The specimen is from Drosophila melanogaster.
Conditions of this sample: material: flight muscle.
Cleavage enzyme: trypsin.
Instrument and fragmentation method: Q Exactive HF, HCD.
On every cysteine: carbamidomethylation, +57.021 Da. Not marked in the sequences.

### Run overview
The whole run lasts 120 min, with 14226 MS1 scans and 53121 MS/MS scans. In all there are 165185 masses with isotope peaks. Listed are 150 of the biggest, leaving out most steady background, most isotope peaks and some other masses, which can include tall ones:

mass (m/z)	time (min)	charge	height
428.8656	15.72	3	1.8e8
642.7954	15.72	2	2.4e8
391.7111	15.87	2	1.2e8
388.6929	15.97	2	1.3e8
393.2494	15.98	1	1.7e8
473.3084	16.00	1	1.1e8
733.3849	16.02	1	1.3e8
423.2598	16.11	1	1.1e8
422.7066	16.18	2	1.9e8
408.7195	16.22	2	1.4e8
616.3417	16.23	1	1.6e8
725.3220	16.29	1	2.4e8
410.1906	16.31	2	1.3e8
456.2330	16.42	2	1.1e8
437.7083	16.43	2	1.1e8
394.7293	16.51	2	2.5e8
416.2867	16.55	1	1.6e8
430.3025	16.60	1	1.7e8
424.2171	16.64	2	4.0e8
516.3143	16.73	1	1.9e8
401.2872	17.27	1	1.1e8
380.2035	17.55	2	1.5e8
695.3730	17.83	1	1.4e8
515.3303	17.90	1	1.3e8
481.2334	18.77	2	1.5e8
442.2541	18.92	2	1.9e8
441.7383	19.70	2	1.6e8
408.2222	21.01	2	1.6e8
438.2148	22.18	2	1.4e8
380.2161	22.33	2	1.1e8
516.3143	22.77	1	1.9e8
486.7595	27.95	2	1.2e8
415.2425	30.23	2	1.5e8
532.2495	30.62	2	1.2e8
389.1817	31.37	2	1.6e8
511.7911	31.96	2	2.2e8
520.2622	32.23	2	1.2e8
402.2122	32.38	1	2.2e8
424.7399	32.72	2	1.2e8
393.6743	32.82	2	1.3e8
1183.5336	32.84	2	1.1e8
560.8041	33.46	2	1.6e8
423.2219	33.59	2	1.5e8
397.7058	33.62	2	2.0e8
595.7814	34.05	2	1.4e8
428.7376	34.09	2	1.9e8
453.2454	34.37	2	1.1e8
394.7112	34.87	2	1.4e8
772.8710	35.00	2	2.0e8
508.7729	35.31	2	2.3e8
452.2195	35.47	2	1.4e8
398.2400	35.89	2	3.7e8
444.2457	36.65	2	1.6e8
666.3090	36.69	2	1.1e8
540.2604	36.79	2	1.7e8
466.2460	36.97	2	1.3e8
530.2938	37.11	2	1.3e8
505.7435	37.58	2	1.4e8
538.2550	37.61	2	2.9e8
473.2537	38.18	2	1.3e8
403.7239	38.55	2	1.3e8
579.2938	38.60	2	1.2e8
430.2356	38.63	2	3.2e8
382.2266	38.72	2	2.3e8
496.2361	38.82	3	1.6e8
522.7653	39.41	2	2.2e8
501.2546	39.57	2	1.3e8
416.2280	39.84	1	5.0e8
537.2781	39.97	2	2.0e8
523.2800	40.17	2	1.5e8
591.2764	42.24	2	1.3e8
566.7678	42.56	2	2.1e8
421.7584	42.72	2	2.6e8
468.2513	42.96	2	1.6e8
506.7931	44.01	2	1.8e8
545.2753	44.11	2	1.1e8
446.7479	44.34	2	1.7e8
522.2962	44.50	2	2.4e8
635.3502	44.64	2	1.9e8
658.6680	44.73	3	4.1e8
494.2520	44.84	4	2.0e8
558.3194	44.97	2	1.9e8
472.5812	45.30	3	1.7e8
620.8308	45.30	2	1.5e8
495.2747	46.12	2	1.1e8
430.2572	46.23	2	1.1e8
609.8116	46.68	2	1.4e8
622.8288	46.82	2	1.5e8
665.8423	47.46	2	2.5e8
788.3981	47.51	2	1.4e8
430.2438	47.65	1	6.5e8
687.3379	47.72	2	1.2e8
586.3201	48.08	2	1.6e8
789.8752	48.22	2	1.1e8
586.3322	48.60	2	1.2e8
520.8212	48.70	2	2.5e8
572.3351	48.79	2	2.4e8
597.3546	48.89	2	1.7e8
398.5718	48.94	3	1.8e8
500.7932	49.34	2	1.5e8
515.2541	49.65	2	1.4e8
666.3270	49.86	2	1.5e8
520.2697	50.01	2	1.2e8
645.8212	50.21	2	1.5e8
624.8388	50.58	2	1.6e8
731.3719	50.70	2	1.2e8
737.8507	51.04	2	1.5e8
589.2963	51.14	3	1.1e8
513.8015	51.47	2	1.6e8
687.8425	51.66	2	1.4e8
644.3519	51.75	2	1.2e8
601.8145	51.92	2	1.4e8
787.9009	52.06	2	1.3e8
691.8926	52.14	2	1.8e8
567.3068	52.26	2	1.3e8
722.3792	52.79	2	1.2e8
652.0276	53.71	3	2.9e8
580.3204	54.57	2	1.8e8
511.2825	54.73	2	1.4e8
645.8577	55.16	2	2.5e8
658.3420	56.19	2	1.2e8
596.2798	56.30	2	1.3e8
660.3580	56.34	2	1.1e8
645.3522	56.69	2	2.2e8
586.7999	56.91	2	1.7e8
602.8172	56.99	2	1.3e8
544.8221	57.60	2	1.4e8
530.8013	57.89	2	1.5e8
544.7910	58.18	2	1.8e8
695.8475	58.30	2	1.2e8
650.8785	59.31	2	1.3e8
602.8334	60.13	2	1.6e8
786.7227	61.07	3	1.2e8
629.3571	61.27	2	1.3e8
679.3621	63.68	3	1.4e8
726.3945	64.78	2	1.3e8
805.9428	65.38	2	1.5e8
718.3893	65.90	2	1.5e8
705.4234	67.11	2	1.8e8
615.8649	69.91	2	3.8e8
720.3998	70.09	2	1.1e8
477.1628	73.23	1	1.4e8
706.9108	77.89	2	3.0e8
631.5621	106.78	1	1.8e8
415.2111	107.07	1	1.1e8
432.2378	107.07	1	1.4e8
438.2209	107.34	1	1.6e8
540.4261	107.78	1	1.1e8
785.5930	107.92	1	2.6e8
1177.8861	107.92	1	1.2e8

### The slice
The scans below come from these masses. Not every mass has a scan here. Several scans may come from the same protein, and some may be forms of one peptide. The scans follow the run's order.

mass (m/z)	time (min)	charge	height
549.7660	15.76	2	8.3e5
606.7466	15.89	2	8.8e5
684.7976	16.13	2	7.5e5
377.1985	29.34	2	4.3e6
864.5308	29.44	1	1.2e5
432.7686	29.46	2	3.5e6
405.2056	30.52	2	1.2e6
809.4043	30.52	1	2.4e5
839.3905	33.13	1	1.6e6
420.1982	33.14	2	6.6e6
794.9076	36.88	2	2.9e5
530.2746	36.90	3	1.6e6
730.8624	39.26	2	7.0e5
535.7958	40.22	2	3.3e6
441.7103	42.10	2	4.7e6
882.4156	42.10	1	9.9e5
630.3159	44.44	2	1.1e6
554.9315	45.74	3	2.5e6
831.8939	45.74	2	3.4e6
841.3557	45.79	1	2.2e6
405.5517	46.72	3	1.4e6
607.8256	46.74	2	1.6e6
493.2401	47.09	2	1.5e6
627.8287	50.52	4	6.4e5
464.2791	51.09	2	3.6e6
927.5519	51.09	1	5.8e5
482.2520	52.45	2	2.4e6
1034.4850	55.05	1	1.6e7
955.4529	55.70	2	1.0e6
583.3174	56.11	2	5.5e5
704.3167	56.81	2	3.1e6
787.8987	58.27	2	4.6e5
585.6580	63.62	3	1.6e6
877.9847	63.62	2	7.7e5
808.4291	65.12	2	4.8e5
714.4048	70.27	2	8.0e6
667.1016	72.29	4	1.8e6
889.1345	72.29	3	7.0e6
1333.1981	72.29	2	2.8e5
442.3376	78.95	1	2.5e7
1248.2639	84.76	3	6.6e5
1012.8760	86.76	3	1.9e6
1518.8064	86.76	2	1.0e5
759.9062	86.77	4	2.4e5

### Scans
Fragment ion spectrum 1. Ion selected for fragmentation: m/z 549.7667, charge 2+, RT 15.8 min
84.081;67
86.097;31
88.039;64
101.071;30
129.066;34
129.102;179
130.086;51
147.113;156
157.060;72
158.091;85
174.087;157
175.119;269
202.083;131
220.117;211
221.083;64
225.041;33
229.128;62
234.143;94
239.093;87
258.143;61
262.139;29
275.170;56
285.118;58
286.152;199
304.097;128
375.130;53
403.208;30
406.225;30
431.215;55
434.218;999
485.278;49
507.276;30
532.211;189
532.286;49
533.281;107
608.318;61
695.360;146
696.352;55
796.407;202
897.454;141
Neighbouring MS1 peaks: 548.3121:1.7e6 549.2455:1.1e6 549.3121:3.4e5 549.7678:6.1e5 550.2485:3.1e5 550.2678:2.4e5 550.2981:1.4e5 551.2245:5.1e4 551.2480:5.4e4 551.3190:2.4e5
Assignments:
y1 +K 147.113
y2 +S 234.143
y4 +TA 406.225
y5 +T 507.276
y6 +T 608.318
y7 +S 695.360
y8 +T 796.407
y9 +T 897.454
b2 +NS 202.083
y1-H2O 129.102
y1-NH3 130.086
b3-H2O 285.118
a2 174.087
immonium K-NH3 84.081
Top hit: NSTTSTTTASK [confident, 99%]
From: Isoform 2 of Proteasomal ubiquitin receptor ADRM1 homolog (Rpn13, Q7K2G1-2)

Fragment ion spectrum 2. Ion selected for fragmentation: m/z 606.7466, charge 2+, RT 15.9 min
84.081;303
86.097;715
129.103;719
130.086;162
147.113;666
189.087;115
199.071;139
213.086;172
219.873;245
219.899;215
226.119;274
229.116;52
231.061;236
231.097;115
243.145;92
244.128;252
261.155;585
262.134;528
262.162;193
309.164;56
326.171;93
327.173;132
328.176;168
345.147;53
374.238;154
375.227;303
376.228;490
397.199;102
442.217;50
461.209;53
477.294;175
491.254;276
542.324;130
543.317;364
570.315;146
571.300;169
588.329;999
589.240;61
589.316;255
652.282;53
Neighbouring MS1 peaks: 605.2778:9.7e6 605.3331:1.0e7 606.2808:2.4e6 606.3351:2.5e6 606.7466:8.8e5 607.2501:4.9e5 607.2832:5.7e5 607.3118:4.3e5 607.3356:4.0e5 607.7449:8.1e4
Assignments:
y1 +K 147.113
y6 652.282
y1-H2O 129.103
y1-NH3 130.086
b2-H2O 199.071
a2 189.087
immonium K-NH3 84.081
Top hit: DTESQSESDSK [possible, 60%]
From: Coatomer subunit alpha (alphaCOP, Q9W0B8), if the peptide is right

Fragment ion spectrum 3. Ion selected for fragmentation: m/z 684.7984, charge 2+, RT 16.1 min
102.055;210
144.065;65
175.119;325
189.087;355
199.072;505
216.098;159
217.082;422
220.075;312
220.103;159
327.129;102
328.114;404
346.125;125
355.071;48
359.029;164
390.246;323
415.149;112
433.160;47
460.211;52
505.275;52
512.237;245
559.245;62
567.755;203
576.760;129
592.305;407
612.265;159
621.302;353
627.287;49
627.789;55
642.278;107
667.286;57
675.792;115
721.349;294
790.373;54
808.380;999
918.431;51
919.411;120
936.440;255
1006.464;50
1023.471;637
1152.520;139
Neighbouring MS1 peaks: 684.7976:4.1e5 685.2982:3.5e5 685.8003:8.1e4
Assignments:
y1 +R 175.119
y3 +SK 390.246
y4 +D 505.275
y5 +S 592.305
y6 +E 721.349
y7 +S 808.380
y8 +Q 936.440
y9 +S 1023.471
y9(2+) 512.237
y10 +E 1152.520
y10(2+) 576.760
y11(2+) +T 627.287
b2 +DT 217.082
b3 +E 346.125
b4 +S 433.160
y7-H2O 790.373
y8-H2O 918.431
y8-NH3 919.411
y8-NH3(2+) 460.211
y10-H2O(2+) 567.755
b2-H2O 199.072
b3-H2O 328.114
b4-H2O 415.149
a2 189.087
precursor-H2O(2+) 675.792
internal SQ 216.098
immonium E 102.055
y11(2+) isotope 627.789
Top hit: DTESQSESDSKR [confident, 99%]
From: Coatomer subunit alpha (alphaCOP, Q9W0B8)

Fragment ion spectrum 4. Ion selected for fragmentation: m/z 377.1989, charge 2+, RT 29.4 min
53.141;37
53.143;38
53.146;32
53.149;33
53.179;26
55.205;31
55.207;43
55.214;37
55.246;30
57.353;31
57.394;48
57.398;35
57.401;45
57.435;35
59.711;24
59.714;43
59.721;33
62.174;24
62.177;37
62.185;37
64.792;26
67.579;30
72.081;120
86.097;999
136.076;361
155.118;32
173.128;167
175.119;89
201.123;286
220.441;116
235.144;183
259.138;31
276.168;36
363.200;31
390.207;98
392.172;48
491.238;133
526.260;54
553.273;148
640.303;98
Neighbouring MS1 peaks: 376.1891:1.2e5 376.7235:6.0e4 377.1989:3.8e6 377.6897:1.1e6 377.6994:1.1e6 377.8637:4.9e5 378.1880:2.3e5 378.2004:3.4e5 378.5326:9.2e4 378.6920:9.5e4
Assignments: -
Top hit: unidentified

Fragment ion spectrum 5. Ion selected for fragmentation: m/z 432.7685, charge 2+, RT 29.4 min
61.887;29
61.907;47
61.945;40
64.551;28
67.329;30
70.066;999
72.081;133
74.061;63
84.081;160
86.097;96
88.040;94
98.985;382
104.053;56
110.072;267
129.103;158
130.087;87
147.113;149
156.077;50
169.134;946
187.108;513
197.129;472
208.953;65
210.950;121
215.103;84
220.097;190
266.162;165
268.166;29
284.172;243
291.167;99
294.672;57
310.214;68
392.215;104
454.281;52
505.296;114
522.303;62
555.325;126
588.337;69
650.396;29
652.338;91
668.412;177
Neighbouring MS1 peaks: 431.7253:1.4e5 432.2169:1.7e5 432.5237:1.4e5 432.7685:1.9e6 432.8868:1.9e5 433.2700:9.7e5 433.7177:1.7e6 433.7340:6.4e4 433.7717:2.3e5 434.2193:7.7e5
Assignments:
y1 +K 147.113
y2 +H 284.172
y4 +AV 454.281
y5 +T 555.325
y6 +I 668.412
b2 +PV 197.129
b3 +I 310.214
y1-H2O 129.103
y1-NH3 130.087
y2-H2O 266.162
y6-H2O 650.396
a2 169.134
immonium P 70.066
immonium V 72.081
immonium T 74.061
immonium K-NH3 84.081
immonium L/I 86.097
immonium H 110.072
Top hit: PVITAVHK [confident, 99%]
From: Delta(3,5)-Delta(2,4)-dienoyl-CoA isomerase, mitochondrial (Dmel\CG9577, Q9W5W8)

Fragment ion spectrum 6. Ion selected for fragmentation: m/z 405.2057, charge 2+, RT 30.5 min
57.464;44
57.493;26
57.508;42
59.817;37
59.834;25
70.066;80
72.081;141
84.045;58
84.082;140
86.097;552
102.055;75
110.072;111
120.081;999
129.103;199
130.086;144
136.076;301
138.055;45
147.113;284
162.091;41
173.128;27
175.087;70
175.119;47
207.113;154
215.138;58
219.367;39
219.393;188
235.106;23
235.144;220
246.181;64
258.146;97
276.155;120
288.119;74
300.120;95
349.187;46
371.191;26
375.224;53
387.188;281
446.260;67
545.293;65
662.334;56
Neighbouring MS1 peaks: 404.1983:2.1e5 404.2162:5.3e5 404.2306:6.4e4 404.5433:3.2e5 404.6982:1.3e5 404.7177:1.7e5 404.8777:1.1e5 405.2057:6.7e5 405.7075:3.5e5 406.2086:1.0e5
Assignments:
y1 +K 147.113
y2 +E 276.155
y3 +V 375.224
y4 +A 446.260
y6 +SE 662.334
b2 +FS 235.106
y1-H2O 129.103
y1-NH3 130.086
y2-H2O 258.146
a2 207.113
internal SEA 288.119
internal SEAV 387.188
immonium V 72.081
immonium E-H2O 84.045
immonium K-NH3 84.082
immonium E 102.055
immonium F 120.081
Top hit: FSEAVEK [confident, 99%]
From: Coatomer subunit alpha (alphaCOP, Q9W0B8)

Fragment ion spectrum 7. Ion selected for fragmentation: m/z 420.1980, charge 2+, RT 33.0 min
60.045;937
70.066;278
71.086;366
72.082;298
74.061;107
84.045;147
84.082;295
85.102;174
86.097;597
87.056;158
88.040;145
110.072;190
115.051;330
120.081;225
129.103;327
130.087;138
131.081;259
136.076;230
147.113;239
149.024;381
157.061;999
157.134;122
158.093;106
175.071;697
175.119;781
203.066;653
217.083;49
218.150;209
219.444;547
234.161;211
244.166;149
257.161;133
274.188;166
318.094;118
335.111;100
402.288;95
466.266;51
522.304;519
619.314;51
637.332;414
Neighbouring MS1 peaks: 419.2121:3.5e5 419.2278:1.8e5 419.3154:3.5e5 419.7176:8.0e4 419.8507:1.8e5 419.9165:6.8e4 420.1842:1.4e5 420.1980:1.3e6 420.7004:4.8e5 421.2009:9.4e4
Assignments:
y1 +R 175.119
y2 +V 274.188
y4 +TF 522.304
y5 +D 637.332
b2 +SD 203.066
b3 +D 318.094
y1-NH3 158.093
y2-NH3 257.161
a1 60.045
a2 175.071
internal DT 217.083
immonium V 72.082
immonium T 74.061
immonium D 88.040
immonium F 120.081
Top hit: SDDTFVR [probable, 95%]
From: LD07532p (wal, Q7KLW5)

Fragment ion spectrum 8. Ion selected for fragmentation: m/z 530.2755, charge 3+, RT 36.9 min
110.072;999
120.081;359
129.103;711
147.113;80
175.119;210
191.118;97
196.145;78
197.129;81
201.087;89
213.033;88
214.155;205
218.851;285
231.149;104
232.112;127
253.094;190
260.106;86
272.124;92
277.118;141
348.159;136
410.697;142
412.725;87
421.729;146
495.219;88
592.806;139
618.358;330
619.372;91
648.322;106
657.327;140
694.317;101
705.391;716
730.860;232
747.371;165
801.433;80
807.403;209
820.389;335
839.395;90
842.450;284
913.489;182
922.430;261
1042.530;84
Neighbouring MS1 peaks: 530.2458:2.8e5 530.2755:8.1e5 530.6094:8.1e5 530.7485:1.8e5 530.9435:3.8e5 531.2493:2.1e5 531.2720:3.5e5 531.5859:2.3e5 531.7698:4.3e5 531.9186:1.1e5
Assignments:
y1 +R 175.119
y6 618.358
y7 +S 705.391
y8 +H 842.450
y8(2+) 421.729
y9 +A 913.489
y10 +E 1042.530
y12(2+) +AA 592.806
y13(2+) +E 657.327
y14(2+) +F 730.860
b7 747.371
y8-H2O(2+) 412.725
y13-H2O(2+) 648.322
internal EA 201.087
internal EAA 272.124
internal FE 277.118
immonium H 110.072
immonium F 120.081
Top hit: KFEAAEAHSSGLVSR [confident, 99%]
From: Delta(3,5)-Delta(2,4)-dienoyl-CoA isomerase, mitochondrial (Dmel\CG9577, Q9W5W8)

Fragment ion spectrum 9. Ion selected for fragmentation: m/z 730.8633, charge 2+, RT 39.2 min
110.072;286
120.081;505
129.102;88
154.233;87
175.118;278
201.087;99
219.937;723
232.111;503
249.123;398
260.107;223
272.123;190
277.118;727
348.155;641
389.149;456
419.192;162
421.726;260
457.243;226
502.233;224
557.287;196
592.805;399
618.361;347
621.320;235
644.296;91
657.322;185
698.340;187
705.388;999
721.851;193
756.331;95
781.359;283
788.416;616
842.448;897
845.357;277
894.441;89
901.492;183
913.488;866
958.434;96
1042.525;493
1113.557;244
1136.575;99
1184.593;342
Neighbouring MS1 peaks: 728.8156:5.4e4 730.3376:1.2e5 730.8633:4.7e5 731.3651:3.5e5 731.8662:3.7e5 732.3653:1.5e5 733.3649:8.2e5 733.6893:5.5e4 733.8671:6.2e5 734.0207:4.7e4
Compared with scan 8, this peptide measures about 128.09 Da lighter. Recurring here: that scan's y6, y7, y8, y8(2+), y9, y10, y12(2+) and y13(2+).
Assignments:
y1 +R 175.118
y6 618.361
y7 +S 705.388
y8 +H 842.448
y8(2+) 421.726
y9 +A 913.488
y9(2+) 457.243
y10 +E 1042.525
y11 +A 1113.557
y11(2+) 557.287
y12 +A 1184.593
y12(2+) 592.805
y13(2+) +E 657.322
b2 +FE 277.118
b3 +A 348.155
b4 +A 419.192
b7 +EAH 756.331
a2 249.123
precursor-H2O(2+) 721.851
internal EA 201.087
internal EAA 272.123
immonium H 110.072
immonium F 120.081
Top hit: FEAAEAHSSGLVSR [confident, 99%]
From: Delta(3,5)-Delta(2,4)-dienoyl-CoA isomerase, mitochondrial (Dmel\CG9577, Q9W5W8)

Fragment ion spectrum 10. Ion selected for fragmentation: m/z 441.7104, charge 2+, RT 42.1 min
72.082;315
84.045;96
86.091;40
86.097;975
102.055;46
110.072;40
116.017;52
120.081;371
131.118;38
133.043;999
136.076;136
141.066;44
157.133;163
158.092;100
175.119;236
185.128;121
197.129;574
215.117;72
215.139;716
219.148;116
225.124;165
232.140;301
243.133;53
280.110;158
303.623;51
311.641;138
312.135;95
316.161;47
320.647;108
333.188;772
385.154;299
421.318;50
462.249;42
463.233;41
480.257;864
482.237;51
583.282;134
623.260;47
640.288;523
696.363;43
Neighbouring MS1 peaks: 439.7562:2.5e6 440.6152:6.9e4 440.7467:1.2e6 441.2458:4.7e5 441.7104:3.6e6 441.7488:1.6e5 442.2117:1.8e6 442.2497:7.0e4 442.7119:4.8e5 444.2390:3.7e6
Assignments:
y1 +R 175.119
y2 +G 232.140
y3 +T 333.188
y4 +F 480.257
y5 +C 640.288
y5(2+) 320.647
b2 +EL 243.133
y1-NH3 158.092
y2-NH3 215.117
y3-NH3 316.161
y4-H2O 462.249
y4-NH3 463.233
y5-NH3 623.260
y5-H2O(2+) 311.641
y5-NH3(2+) 312.135
b2-H2O 225.124
b3-H2O 385.154
a1 102.055
a2 215.139
immonium E-H2O 84.045
immonium L/I 86.097
immonium F 120.081
immonium C(cam) 133.043
Top hit: ELCFTGR [confident, 99%]
From: Delta(3,5)-Delta(2,4)-dienoyl-CoA isomerase, mitochondrial (Dmel\CG9577, Q9W5W8)

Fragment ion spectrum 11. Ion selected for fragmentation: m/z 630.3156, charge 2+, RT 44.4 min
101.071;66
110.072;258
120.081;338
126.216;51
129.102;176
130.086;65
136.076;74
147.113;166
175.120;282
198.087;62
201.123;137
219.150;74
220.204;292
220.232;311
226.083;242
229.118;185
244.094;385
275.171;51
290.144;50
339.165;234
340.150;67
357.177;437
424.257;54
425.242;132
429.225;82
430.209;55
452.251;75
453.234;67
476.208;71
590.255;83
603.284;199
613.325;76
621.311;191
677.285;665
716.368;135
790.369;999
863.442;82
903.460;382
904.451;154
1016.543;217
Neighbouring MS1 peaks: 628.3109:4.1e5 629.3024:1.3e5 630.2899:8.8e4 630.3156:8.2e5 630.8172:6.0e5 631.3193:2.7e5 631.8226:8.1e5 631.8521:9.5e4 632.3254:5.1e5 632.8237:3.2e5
Assignments:
y1 +R 175.120
y2 +D 290.144
y4 +GE 476.208
y5 +N 590.255
y6 +S 677.285
y7 +L 790.369
y8 +I 903.460
y9 +L 1016.543
b2 +QD 244.094
b3 +L 357.177
b2-H2O 226.083
b3-H2O 339.165
b3-NH3 340.150
b4-H2O 452.251
b4-NH3 453.234
a1 101.071
precursor-H2O(2+) 621.311
internal LS 201.123
internal DL 229.118
Top hit: QDLILSNGEDR [confident, 99%]
From: Coatomer subunit alpha (alphaCOP, Q9W0B8)

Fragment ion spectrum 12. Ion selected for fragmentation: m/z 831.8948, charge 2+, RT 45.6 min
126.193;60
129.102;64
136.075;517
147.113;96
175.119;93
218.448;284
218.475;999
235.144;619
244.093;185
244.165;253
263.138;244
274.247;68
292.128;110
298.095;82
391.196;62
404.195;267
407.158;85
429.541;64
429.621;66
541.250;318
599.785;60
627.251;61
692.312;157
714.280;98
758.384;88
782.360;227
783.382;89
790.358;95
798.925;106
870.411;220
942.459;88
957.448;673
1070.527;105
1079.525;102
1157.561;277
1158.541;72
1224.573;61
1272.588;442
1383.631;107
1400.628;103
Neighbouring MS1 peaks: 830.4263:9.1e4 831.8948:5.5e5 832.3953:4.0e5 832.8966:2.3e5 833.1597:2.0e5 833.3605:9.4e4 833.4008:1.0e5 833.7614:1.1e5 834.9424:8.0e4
Assignments:
y1 +K 147.113
y2 +P 244.165
y3 +C 404.195
y4 +H 541.250
y6 +LE 783.382
y7 +S 870.411
y8 +S 957.448
y9 +I 1070.527
y10 +S 1157.561
y11 +D 1272.588
y13(2+) +YQ 782.360
b2 +VY 263.138
b3 +Q 391.196
y1-H2O 129.102
y12-NH3 1383.631
y12-NH3(2+) 692.312
a2 235.144
internal QD 244.093
internal YQ 292.128
internal HC 298.095
internal YQD 407.158
immonium Y 136.075
Top hit: VYQDSISSLEHCPK [confident, 99%]
From: Delta(3,5)-Delta(2,4)-dienoyl-CoA isomerase, mitochondrial (Dmel\CG9577, Q9W5W8)

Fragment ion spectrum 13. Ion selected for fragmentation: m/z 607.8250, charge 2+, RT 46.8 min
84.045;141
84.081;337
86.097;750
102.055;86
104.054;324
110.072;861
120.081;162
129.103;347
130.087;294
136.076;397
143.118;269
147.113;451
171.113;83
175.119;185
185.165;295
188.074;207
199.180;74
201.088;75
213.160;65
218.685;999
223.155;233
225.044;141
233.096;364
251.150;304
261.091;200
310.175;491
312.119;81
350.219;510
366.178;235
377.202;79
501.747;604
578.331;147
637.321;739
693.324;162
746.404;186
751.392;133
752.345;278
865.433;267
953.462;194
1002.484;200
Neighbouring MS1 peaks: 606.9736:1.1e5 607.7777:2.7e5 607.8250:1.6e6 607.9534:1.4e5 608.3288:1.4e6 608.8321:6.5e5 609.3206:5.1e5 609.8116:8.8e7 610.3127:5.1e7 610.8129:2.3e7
Assignments:
y1 +K 147.113
y2 +Y 310.175
y5 +PTE 637.321
y6 +D 752.345
y7 +I 865.433
y8 +H 1002.484
y8(2+) 501.747
b2 +VL 213.160
b3 +H 350.219
b5 +ID 578.331
y1-H2O 129.103
y1-NH3 130.087
a2 185.165
internal LH-CO 223.155
internal LH 251.150
internal HID 366.178
immonium E-H2O 84.045
immonium K-NH3 84.081
immonium L/I 86.097
immonium E 102.055
immonium H 110.072
immonium Y 136.076
Top hit: VLHIDPTEYK [confident, 99%]
From: Coatomer subunit alpha (alphaCOP, Q9W0B8)

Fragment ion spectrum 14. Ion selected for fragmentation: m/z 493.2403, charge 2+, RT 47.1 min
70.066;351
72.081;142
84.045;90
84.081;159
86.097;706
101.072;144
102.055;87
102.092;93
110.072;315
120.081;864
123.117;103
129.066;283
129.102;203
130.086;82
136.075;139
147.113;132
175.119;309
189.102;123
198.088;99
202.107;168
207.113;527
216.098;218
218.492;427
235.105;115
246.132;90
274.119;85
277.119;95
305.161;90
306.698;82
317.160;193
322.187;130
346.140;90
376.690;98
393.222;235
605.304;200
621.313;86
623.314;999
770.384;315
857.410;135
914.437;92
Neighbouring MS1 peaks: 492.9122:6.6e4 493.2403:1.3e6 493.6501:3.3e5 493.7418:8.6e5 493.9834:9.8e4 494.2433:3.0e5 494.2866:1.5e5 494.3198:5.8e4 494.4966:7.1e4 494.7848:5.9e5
Assignments:
y1 +R 175.119
y2 +F 322.187
y3 +A 393.222
y5 +ET 623.314
y6 +F 770.384
y7 +S 857.410
y8 +G 914.437
b2 +AG 129.066
b3 +S 216.098
y2-NH3 305.161
y5-H2O 605.304
y6-H2O(2+) 376.690
b3-H2O 198.088
a2 101.072
internal SF-CO 207.113
internal SF 235.105
internal FE 277.119
immonium E-H2O 84.045
immonium E 102.055
immonium F 120.081
Top hit: AGSFETAFR [confident, 99%]
From: Coatomer subunit alpha (alphaCOP, Q9W0B8)

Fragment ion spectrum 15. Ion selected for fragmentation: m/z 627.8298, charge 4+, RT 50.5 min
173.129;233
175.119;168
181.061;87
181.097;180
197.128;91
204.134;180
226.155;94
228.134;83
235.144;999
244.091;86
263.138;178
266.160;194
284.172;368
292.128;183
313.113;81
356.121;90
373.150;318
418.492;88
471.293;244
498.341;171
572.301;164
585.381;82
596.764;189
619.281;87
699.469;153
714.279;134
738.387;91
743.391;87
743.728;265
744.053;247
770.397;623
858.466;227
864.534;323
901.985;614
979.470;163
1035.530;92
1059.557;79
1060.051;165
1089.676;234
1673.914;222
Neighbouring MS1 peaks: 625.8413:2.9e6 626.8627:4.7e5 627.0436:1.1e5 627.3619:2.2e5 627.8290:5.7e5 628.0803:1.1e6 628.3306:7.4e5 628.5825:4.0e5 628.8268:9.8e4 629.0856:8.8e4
Assignments:
y2 +HK 284.172
y8 864.534
y10 +PK 1089.676
y15(2+) 858.466
y16(2+) +S 901.985
y19(2+) +DSI 1059.557
b2 +VY 263.138
y2-H2O 266.160
a2 235.144
y19(2+) isotope 1060.051
Top hit: VYQDSISSLEHCPKPVITAVHK [probable, 90%]
From: Delta(3,5)-Delta(2,4)-dienoyl-CoA isomerase, mitochondrial (Dmel\CG9577, Q9W5W8)

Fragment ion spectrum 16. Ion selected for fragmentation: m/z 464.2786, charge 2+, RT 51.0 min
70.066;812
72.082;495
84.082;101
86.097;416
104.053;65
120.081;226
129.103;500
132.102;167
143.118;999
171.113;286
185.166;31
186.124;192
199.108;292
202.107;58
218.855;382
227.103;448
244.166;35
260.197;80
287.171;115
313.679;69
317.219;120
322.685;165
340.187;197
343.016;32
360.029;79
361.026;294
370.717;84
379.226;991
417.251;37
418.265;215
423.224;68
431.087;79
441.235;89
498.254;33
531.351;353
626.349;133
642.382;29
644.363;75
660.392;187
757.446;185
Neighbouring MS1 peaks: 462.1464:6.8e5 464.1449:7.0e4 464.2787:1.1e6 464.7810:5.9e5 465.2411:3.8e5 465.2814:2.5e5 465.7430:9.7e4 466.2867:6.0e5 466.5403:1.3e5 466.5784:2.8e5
Assignments:
y1 +L 132.102
y2 +K 260.197
y3 +G 317.219
y4 +T 418.265
y5 +L 531.351
y6 +E 660.392
y7 +P 757.446
y7(2+) 379.226
b2 +AV 171.113
y6-H2O 642.382
y7-NH3(2+) 370.717
a2 143.118
internal GK 186.124
internal PE-CO 199.108
internal PE 227.103
internal TGK 287.171
internal PEL 340.187
internal PELT 441.235
internal PELTG 498.254
internal PELTGK 626.349
immonium P 70.066
immonium V 72.082
immonium K-NH3 84.082
immonium L/I 86.097
Top hit: AVPELTGKL [confident, 99%]
From: LD07532p (wal, Q7KLW5)

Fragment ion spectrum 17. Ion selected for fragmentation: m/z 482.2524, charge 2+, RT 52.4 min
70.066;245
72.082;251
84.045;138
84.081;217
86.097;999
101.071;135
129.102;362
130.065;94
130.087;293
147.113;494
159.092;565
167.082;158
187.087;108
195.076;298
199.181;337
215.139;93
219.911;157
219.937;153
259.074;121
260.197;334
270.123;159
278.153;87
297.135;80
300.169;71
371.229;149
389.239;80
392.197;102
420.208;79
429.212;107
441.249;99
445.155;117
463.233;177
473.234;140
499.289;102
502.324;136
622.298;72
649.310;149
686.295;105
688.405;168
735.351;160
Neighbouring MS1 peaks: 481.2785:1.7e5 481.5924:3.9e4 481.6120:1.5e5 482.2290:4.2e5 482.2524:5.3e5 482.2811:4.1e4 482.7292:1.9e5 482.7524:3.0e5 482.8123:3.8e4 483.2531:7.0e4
Assignments:
y1 +K 147.113
y2 +I 260.197
y3 +E 389.239
y4 +L 502.324
y5 +W 688.405
y1-H2O 129.102
y1-NH3 130.087
y3-H2O 371.229
b2-NH3 259.074
b3-NH3 445.155
b5-H2O 686.295
a1 101.071
internal WL 300.169
internal WLE 429.212
immonium E-H2O 84.045
immonium K-NH3 84.081
immonium L/I 86.097
immonium W 159.092
Top hit: QM(+15.99)WLEIK [confident, 99%]
From: Delta(3,5)-Delta(2,4)-dienoyl-CoA isomerase, mitochondrial (Dmel\CG9577, Q9W5W8)

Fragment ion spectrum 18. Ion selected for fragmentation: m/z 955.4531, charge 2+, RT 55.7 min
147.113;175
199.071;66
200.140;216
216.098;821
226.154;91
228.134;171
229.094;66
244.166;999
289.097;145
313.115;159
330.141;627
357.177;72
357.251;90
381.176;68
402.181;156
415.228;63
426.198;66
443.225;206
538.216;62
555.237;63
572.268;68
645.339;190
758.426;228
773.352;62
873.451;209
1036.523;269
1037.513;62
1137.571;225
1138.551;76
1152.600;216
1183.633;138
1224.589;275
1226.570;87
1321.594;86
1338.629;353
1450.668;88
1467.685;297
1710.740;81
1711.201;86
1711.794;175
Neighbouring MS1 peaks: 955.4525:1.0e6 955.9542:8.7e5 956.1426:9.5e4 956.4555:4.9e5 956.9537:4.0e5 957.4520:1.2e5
Assignments:
y1 +K 147.113
y2 +P 244.166
y3 +I 357.251
y5 +CQ 645.339
y6 +L 758.426
y7 +D 873.451
y8 +Y 1036.523
y9 +T 1137.571
y10 +S 1224.589
y11 +N 1338.629
y12 +E 1467.685
b2 +TN 216.098
b3 +N 330.141
b4 +L 443.225
b5 +E 572.268
b7 +NS 773.352
y2-H2O 226.154
y12-NH3 1450.668
b2-NH3 199.071
b3-NH3 313.115
b4-NH3 426.198
b5-NH3 555.237
a4 415.228
internal NL-CO 200.140
internal NL 228.134
internal NN 229.094
internal CQ 289.097
internal NLE 357.177
internal LCQ 402.181
Top hit: TNNLENSTYDLCQIPK [confident, 99%]
From: Coatomer subunit alpha (alphaCOP, Q9W0B8)

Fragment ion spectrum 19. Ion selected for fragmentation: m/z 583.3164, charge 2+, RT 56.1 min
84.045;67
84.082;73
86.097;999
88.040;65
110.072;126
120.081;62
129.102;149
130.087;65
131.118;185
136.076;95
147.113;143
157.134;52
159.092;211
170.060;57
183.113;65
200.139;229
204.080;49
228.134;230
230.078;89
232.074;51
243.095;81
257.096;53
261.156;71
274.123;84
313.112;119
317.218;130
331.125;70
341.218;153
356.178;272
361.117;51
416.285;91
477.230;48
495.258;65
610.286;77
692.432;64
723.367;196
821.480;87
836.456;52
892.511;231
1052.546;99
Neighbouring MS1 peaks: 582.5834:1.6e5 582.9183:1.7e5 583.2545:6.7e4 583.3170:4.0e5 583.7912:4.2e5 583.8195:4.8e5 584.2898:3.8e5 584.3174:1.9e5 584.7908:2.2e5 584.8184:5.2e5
Assignments:
y1 +K 147.113
y3 +GL 317.218
y4 +V 416.285
y6 +YI 692.432
y7 +E 821.480
y8 +A 892.511
y9 +C 1052.546
b2 +IC 274.123
y1-H2O 129.102
y1-NH3 130.087
internal CA-CO 204.080
internal CA 232.074
internal CAE 361.117
immonium E-H2O 84.045
immonium K-NH3 84.082
immonium L/I 86.097
immonium Y 136.076
Top hit: ICAEYIVGLK [confident, 99%]
From: Coatomer subunit alpha (alphaCOP, Q9W0B8)
Probable co-eluting peptide: DNTILDSFNK (2+, m/z 583.79): b2 230.078, y2 261.156, b3 331.125, y4 495.258, y5 610.286, y6 723.367, y7 836.456

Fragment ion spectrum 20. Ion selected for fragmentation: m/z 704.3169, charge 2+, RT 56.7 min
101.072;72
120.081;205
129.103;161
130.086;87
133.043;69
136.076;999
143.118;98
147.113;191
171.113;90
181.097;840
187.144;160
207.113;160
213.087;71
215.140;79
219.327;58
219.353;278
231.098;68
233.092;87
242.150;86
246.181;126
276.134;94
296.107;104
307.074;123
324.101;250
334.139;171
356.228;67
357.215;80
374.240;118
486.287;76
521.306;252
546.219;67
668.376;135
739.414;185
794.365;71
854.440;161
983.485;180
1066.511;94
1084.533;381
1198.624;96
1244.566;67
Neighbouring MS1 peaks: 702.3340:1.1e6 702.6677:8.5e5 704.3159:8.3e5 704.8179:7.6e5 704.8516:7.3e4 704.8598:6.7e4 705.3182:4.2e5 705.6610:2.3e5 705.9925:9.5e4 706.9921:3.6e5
Assignments:
y1 +K 147.113
y2 +V 246.181
y3 +Q 374.240
y4 +F 521.306
y5 +F 668.376
y6 +A 739.414
y7 +D 854.440
y8 +E 983.485
y9 +T 1084.533
y10 +C 1244.566
b2 +YC 324.101
y1-H2O 129.103
y1-NH3 130.086
y3-H2O 356.228
y3-NH3 357.215
y9-H2O 1066.511
a2 296.107
internal TE-H2O 213.087
internal TE 231.098
internal FQ 276.134
internal DAF 334.139
immonium Q 101.072
immonium F 120.081
immonium C(cam) 133.043
immonium Y 136.076
Top hit: YCTEDAFFQVK [confident, 99%]
From: Delta(3,5)-Delta(2,4)-dienoyl-CoA isomerase, mitochondrial (Dmel\CG9577, Q9W5W8)

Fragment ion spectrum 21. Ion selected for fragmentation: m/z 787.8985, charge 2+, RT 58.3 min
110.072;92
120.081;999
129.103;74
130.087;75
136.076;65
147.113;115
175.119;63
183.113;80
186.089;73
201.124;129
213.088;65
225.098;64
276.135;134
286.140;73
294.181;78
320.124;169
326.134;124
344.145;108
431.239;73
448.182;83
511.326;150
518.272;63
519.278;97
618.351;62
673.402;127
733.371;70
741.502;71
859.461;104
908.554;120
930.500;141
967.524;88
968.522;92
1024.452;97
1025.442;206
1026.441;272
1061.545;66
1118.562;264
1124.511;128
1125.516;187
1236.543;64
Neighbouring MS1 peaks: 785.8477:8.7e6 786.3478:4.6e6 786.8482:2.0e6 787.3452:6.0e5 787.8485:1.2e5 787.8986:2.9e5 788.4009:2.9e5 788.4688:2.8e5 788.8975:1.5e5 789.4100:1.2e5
Assignments:
y1 +R 175.119
y6 673.402
y8 +AD 859.461
y9 +A 930.500
y10 +M 1061.545
y11 +G 1118.562
b3 +EVD 344.145
b3-H2O 326.134
a2 201.124
internal DIG 286.140
Top hit: EVDIGMAADVGTLQR [confident, 99%]
From: Delta(3,5)-Delta(2,4)-dienoyl-CoA isomerase, mitochondrial (Dmel\CG9577, Q9W5W8)

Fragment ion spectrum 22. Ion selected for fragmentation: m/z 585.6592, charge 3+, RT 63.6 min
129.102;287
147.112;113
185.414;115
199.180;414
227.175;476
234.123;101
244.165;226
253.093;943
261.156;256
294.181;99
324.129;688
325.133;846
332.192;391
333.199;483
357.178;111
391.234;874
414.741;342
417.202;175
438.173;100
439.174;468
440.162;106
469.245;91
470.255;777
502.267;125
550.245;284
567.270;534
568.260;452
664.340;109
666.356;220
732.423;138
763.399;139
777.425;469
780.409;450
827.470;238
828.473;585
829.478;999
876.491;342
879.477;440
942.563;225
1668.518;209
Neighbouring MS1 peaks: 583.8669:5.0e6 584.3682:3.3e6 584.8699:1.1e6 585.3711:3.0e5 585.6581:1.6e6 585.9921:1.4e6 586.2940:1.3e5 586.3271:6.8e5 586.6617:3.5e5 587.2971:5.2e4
Assignments:
y1 +K 147.112
y2 +F 294.181
y3 +P 391.234
y5 +FQ 666.356
y6 +N 780.409
y7 +V 879.477
b2 +LL 227.175
b7 777.425
b8 +V 876.491
y1-H2O 129.102
y4-NH3 502.267
a2 199.180
internal DQL 357.178
Top hit: LLHDQLGVVNFQPFK [confident, 98%]
From: Coatomer subunit alpha (alphaCOP, Q9W0B8)

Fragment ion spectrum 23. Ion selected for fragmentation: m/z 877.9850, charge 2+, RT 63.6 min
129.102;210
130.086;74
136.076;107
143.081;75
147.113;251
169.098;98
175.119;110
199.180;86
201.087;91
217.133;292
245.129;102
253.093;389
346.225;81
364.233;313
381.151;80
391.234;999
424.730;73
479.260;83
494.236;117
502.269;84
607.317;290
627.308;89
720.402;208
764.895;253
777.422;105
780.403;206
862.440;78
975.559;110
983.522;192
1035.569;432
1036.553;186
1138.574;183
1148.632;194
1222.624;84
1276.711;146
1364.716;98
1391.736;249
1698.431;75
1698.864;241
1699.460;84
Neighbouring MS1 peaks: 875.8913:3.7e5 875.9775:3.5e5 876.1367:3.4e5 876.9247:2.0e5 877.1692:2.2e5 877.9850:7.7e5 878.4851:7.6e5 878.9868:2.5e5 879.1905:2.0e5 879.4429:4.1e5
Same neutral mass as scan 22, in a different charge state and at about the same time. Recurring here: that scan's b7, y1, y3 and y6.
Assignments:
y1 +K 147.113
y3 +PF 391.234
y6 +NFQ 780.403
y9 +GVV 1035.569
y10 +L 1148.632
y11 +Q 1276.711
y12 +D 1391.736
y13(2+) +H 764.895
b3 +LLH 364.233
b4 +D 479.260
b5 +Q 607.317
b6 +L 720.402
b7 +G 777.422
b9 +VV 975.559
b12 +NFQ 1364.716
y1-H2O 129.102
y1-NH3 130.086
y4-NH3 502.269
y7-NH3 862.440
b3-H2O 346.225
a2 199.180
internal PF-CO 217.133
internal PF 245.129
internal HD 253.093
internal HDQ 381.151
internal LHDQ 494.236
Top hit: LLHDQLGVVNFQPFK [confident, 99%]
From: Coatomer subunit alpha (alphaCOP, Q9W0B8)

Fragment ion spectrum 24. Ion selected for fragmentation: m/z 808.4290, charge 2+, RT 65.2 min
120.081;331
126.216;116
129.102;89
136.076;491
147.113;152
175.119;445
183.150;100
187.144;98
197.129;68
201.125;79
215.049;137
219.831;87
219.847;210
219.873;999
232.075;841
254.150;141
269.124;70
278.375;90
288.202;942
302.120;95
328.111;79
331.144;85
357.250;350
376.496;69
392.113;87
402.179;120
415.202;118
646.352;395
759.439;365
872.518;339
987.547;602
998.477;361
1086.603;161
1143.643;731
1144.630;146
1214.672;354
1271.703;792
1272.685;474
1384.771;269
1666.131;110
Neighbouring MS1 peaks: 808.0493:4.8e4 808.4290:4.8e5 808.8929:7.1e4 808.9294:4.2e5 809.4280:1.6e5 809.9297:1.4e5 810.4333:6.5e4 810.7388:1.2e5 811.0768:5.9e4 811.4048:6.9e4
Assignments:
y1 +R 175.119
y2 +I 288.202
y6 646.352
y7 +I 759.439
y8 +L 872.518
y9 +D 987.547
y10 +V 1086.603
y11 +G 1143.643
y12 +A 1214.672
y13 +G 1271.703
y14 +I 1384.771
b2 +AC 232.075
b4 +IG 402.179
internal CIG 331.144
Top hit: ACIGAGVDLITAADIR [confident, 99%]
From: Delta(3,5)-Delta(2,4)-dienoyl-CoA isomerase, mitochondrial (Dmel\CG9577, Q9W5W8)

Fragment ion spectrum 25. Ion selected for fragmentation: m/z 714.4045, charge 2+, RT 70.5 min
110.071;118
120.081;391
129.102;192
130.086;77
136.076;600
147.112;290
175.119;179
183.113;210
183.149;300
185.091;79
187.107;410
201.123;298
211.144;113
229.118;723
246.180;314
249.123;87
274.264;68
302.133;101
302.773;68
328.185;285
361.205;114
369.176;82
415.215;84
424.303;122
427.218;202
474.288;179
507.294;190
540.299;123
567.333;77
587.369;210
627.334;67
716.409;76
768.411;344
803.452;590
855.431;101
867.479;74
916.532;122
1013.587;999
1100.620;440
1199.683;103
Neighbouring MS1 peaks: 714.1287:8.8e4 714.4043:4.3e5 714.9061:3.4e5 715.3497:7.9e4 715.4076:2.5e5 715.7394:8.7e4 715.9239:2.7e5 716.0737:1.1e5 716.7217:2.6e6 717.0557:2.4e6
Assignments:
y1 +K 147.112
y2 +V 246.180
y3 +D 361.205
y4 +I 474.288
y5 +I 587.369
y6 +E 716.409
y7 +S 803.452
y8 +I 916.532
y9 +P 1013.587
y9(2+) 507.294
y10 +S 1100.620
y11 +V 1199.683
b2 +LD 229.118
b3 +V 328.185
b4 +S 415.215
y1-H2O 129.102
y1-NH3 130.086
a2 201.123
internal PI-CO 183.149
internal SP 185.091
internal VS 187.107
internal PI 211.144
internal DVS 302.133
internal PISE 427.218
internal PISEI 540.299
Top hit: LDVSPISEIIDVK [confident, 99%]
From: LD07532p (wal, Q7KLW5)

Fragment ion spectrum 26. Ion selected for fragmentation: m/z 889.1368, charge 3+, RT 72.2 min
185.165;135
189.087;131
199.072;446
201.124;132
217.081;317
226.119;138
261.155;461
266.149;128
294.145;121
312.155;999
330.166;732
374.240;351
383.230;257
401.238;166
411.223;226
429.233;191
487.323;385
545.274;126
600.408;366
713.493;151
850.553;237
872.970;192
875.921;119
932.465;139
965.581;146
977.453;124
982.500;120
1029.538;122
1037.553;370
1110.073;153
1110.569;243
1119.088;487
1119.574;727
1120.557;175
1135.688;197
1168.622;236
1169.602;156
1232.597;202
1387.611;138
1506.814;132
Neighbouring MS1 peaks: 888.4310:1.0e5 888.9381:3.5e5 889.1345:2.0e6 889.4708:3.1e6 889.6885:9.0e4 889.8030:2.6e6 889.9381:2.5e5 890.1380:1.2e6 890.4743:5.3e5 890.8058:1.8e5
Assignments:
y2 +NK 261.155
y3 +L 374.240
y4 +L 487.323
y5 +L 600.408
y6 +I 713.493
y7 +H 850.553
y8 +D 965.581
y10 +GL 1135.688
y13 +NQE 1506.814
y15(2+) +HT 872.970
y18(2+) +SLE 1037.553
y19(2+) +Y 1119.088
y20(2+) +V 1168.622
b2 +ES 217.081
b3 +L 330.166
b4 +V 429.233
y19-H2O(2+) 1110.073
y19-NH3(2+) 1110.569
b2-H2O 199.072
b3-H2O 312.155
b4-H2O 411.223
a2 189.087
a4 401.238
internal SL 201.124
Top hit: ESLVYSLEHTNQEGLDHILLLNK [confident, 99%]
From: Delta(3,5)-Delta(2,4)-dienoyl-CoA isomerase, mitochondrial (Dmel\CG9577, Q9W5W8)

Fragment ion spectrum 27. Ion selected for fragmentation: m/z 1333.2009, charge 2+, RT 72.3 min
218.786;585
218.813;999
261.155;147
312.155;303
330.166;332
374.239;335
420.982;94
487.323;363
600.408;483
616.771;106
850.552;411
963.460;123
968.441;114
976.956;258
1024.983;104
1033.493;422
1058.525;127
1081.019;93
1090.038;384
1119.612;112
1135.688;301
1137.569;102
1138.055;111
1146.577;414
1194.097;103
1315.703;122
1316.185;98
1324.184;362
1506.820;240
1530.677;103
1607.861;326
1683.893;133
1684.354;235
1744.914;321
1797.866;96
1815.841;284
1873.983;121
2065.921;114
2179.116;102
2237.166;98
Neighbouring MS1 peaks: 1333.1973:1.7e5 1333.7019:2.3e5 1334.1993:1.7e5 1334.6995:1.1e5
The same neutral mass as scan 26, at another charge and at about the same time. Recurring here: that scan's b3, y2, y3, y4, y5, y7, y10 and y13.
Assignments:
y2 +NK 261.155
y3 +L 374.239
y4 +L 487.323
y5 +L 600.408
y7 +HI 850.552
y10 +GLD 1135.688
y13 +NQE 1506.820
y14 +T 1607.861
y16 +EH 1873.983
y19 +YSL 2237.166
b3 +ESL 330.166
b9 1058.525
b16 1815.841
b17(2+) +H 976.956
b18(2+) +I 1033.493
b19(2+) +L 1090.038
b20(2+) +L 1146.577
b3-H2O 312.155
b17-NH3(2+) 968.441
b18-NH3(2+) 1024.983
b20-H2O(2+) 1137.569
b20-NH3(2+) 1138.055
precursor-H2O(2+) 1324.184
Top hit: ESLVYSLEHTNQEGLDHILLLNK [confident, 99%]
From: Delta(3,5)-Delta(2,4)-dienoyl-CoA isomerase, mitochondrial (Dmel\CG9577, Q9W5W8)

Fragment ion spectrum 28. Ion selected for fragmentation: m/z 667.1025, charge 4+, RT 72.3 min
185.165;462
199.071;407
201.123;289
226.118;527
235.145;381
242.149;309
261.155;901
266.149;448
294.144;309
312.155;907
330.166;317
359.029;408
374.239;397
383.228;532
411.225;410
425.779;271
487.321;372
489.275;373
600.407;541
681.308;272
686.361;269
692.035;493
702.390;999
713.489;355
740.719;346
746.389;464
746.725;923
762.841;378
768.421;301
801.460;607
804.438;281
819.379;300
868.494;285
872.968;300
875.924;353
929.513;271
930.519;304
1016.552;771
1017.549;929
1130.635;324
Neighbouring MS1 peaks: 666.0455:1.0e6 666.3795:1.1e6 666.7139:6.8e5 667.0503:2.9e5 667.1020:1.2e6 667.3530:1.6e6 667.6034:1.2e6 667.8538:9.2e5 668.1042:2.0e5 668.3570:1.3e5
Same neutral mass as scan 27, in a different charge state and at about the same time. The peaks in common include scan 27's b3, y2, y3, y4 and y5.
Assignments:
y2 +NK 261.155
y3 +L 374.239
y4 +L 487.321
y5 +L 600.407
y6 +I 713.489
y7(2+) +H 425.779
y14(2+) 804.438
y15(2+) +H 872.968
y18(3+) +SLE 692.035
y19(3+) +Y 746.389
b3 +ESL 330.166
b2-H2O 199.071
b3-H2O 312.155
b4-H2O 411.225
y19(3+) isotope 746.725
Top hit: ESLVYSLEHTNQEGLDHILLLNK [confident, 99%]
From: Delta(3,5)-Delta(2,4)-dienoyl-CoA isomerase, mitochondrial (Dmel\CG9577, Q9W5W8)

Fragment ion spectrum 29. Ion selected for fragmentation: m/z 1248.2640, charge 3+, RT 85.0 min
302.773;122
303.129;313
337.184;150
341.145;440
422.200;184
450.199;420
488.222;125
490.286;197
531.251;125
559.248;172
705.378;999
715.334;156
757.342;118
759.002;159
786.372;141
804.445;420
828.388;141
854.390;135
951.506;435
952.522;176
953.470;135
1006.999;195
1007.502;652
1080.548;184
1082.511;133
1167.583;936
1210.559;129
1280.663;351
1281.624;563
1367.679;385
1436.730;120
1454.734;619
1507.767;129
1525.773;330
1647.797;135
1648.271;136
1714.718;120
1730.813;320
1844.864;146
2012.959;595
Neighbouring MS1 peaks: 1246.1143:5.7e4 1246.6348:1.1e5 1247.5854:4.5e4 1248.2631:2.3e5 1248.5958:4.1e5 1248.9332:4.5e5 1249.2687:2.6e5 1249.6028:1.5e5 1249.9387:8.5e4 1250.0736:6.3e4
Assignments:
y4 490.286
y6 +SQ 705.378
y7 +V 804.445
y8 +F 951.506
y9 +E 1080.548
y10 +S 1167.583
y11 +L 1280.663
y12 +S 1367.679
y13 +S 1454.734
y14 +A 1525.773
y17 +GDF 1844.864
y19 +PA 2012.959
y19(2+) 1006.999
b3 +STN 303.129
b4 +F 450.199
b7 +PPA 715.334
b8 +A 786.372
b19 1730.813
y13-H2O 1436.730
y14-H2O 1507.767
a4 422.200
internal PPAA 337.184
internal PAGD 341.145
internal PAGDFA 559.248
Top hit: STNFPPAATSGGSGAVEQAPAGDFASSLSEFVSQELTK [probable, 90%]
From: LD07532p (wal, Q7KLW5)

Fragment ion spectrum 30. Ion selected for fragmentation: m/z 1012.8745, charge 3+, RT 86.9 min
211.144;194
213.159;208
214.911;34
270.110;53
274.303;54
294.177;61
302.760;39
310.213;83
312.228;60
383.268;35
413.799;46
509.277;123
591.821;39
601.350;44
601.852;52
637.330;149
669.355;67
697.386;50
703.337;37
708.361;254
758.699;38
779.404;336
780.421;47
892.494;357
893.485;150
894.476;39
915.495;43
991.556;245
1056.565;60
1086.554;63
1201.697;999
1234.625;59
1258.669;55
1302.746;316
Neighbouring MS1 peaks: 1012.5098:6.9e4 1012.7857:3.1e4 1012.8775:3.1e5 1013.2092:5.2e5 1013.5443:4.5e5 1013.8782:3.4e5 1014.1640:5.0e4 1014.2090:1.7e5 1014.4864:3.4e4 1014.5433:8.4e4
Assignments:
y2 +FK 294.177
y4 +SQ 509.277
y5 +Q 637.330
y6 +A 708.361
y7 +A 779.404
y8 +L 892.494
y9 +V 991.556
y11 +PL 1201.697
y11(2+) 601.350
y12 +T 1302.746
b2 +VL 213.159
b3 +V 312.228
b4 +A 383.268
b7 +ENA 697.386
b9 +AF 915.495
b11 +NG 1086.554
y17-H2O(2+) 893.485
internal PL 211.144
internal PLV 310.213
y11(2+) isotope 601.852
Top hit: VLVAENAAFNGFTAESLTPLVLAAQSQFK [confident, 99%]
From: LD07532p (wal, Q7KLW5)

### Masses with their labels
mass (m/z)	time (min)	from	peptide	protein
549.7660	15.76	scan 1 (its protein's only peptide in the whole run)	NSTTSTTTASK	Rpn13 (rests on one peptide)
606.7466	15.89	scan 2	DTESQSESDSK (uncertain)	alphaCOP, if the peptide is right
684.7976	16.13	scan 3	DTESQSESDSKR	alphaCOP
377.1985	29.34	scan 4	unknown	-
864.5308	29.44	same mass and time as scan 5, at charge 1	PVITAVHK	Delta(3,5)-Delta(2,4)-dienoyl-CoA isomerase, mitochondrial (Q9W5W8)
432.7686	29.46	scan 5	PVITAVHK	Delta(3,5)-Delta(2,4)-dienoyl-CoA isomerase, mitochondrial (Q9W5W8)
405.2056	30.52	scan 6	FSEAVEK	alphaCOP
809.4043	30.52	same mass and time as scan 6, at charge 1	FSEAVEK	alphaCOP
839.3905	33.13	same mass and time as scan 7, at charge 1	SDDTFVR	wal
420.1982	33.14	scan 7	SDDTFVR	wal
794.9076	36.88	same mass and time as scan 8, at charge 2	KFEAAEAHSSGLVSR	Delta(3,5)-Delta(2,4)-dienoyl-CoA isomerase, mitochondrial (Q9W5W8)
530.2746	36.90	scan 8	KFEAAEAHSSGLVSR	Delta(3,5)-Delta(2,4)-dienoyl-CoA isomerase, mitochondrial (Q9W5W8)
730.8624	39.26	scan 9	FEAAEAHSSGLVSR	Delta(3,5)-Delta(2,4)-dienoyl-CoA isomerase, mitochondrial (Q9W5W8)
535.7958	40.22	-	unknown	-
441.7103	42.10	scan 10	ELCFTGR	Delta(3,5)-Delta(2,4)-dienoyl-CoA isomerase, mitochondrial (Q9W5W8)
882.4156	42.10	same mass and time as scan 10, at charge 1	ELCFTGR	Delta(3,5)-Delta(2,4)-dienoyl-CoA isomerase, mitochondrial (Q9W5W8)
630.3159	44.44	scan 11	QDLILSNGEDR	alphaCOP
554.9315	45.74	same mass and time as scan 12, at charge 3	VYQDSISSLEHCPK	Delta(3,5)-Delta(2,4)-dienoyl-CoA isomerase, mitochondrial (Q9W5W8)
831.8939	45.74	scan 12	VYQDSISSLEHCPK	Delta(3,5)-Delta(2,4)-dienoyl-CoA isomerase, mitochondrial (Q9W5W8)
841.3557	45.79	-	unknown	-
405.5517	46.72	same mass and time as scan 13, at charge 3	VLHIDPTEYK	alphaCOP
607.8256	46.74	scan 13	VLHIDPTEYK	alphaCOP
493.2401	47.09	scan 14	AGSFETAFR	alphaCOP
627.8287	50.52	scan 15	VYQDSISSLEHCPKPVITAVHK	Delta(3,5)-Delta(2,4)-dienoyl-CoA isomerase, mitochondrial (Q9W5W8)
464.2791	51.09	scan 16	AVPELTGKL	wal
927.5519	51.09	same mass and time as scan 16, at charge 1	AVPELTGKL	wal
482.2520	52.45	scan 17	QM(+15.99)WLEIK	Delta(3,5)-Delta(2,4)-dienoyl-CoA isomerase, mitochondrial (Q9W5W8)
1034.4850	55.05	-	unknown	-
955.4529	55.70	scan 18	TNNLENSTYDLCQIPK	alphaCOP
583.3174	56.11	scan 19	ICAEYIVGLK	alphaCOP
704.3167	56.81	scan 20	YCTEDAFFQVK	Delta(3,5)-Delta(2,4)-dienoyl-CoA isomerase, mitochondrial (Q9W5W8)
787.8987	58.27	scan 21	EVDIGMAADVGTLQR	Delta(3,5)-Delta(2,4)-dienoyl-CoA isomerase, mitochondrial (Q9W5W8)
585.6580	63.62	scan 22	LLHDQLGVVNFQPFK	alphaCOP
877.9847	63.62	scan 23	LLHDQLGVVNFQPFK	alphaCOP
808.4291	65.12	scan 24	ACIGAGVDLITAADIR	Delta(3,5)-Delta(2,4)-dienoyl-CoA isomerase, mitochondrial (Q9W5W8)
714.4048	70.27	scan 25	LDVSPISEIIDVK	wal
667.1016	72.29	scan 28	ESLVYSLEHTNQEGLDHILLLNK	Delta(3,5)-Delta(2,4)-dienoyl-CoA isomerase, mitochondrial (Q9W5W8)
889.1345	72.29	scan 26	ESLVYSLEHTNQEGLDHILLLNK	Delta(3,5)-Delta(2,4)-dienoyl-CoA isomerase, mitochondrial (Q9W5W8)
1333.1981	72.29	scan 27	ESLVYSLEHTNQEGLDHILLLNK	Delta(3,5)-Delta(2,4)-dienoyl-CoA isomerase, mitochondrial (Q9W5W8)
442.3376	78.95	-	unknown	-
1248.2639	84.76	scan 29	STNFPPAATSGGSGAVEQAPAGDFASSLSEFVSQELTK	wal
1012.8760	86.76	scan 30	VLVAENAAFNGFTAESLTPLVLAAQSQFK	wal
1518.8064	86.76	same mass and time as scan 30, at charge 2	VLVAENAAFNGFTAESLTPLVLAAQSQFK	wal
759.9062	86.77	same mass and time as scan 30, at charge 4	VLVAENAAFNGFTAESLTPLVLAAQSQFK	wal

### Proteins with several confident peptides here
- Scans 3, 6, 11, 13, 14, 18, 19, 22 and 23: 8 peptides of Coatomer subunit alpha (alphaCOP, Q9W0B8). These scans cover residues 264-274, 385-412, 588-597, 943-966, 1032-1038 and 1066-1075 of its 1234 residues. Scan 2 may belong here too.
- Scans 5, 8, 9, 10, 12, 15, 17, 20, 21, 24, 26, 27 and 28: 11 peptides of Delta(3,5)-Delta(2,4)-dienoyl-CoA isomerase, mitochondrial (Dmel\CG9577, Q9W5W8). These scans cover residues 69-75, 134-197, 210-231 and 263-285 of its 312 residues.
- Scans 7, 16, 25, 29 and 30: 5 peptides of LD07532p (wal, Q7KLW5). These scans cover residues 85-113, 136-155, 179-216 and 332-340 of its 340 residues.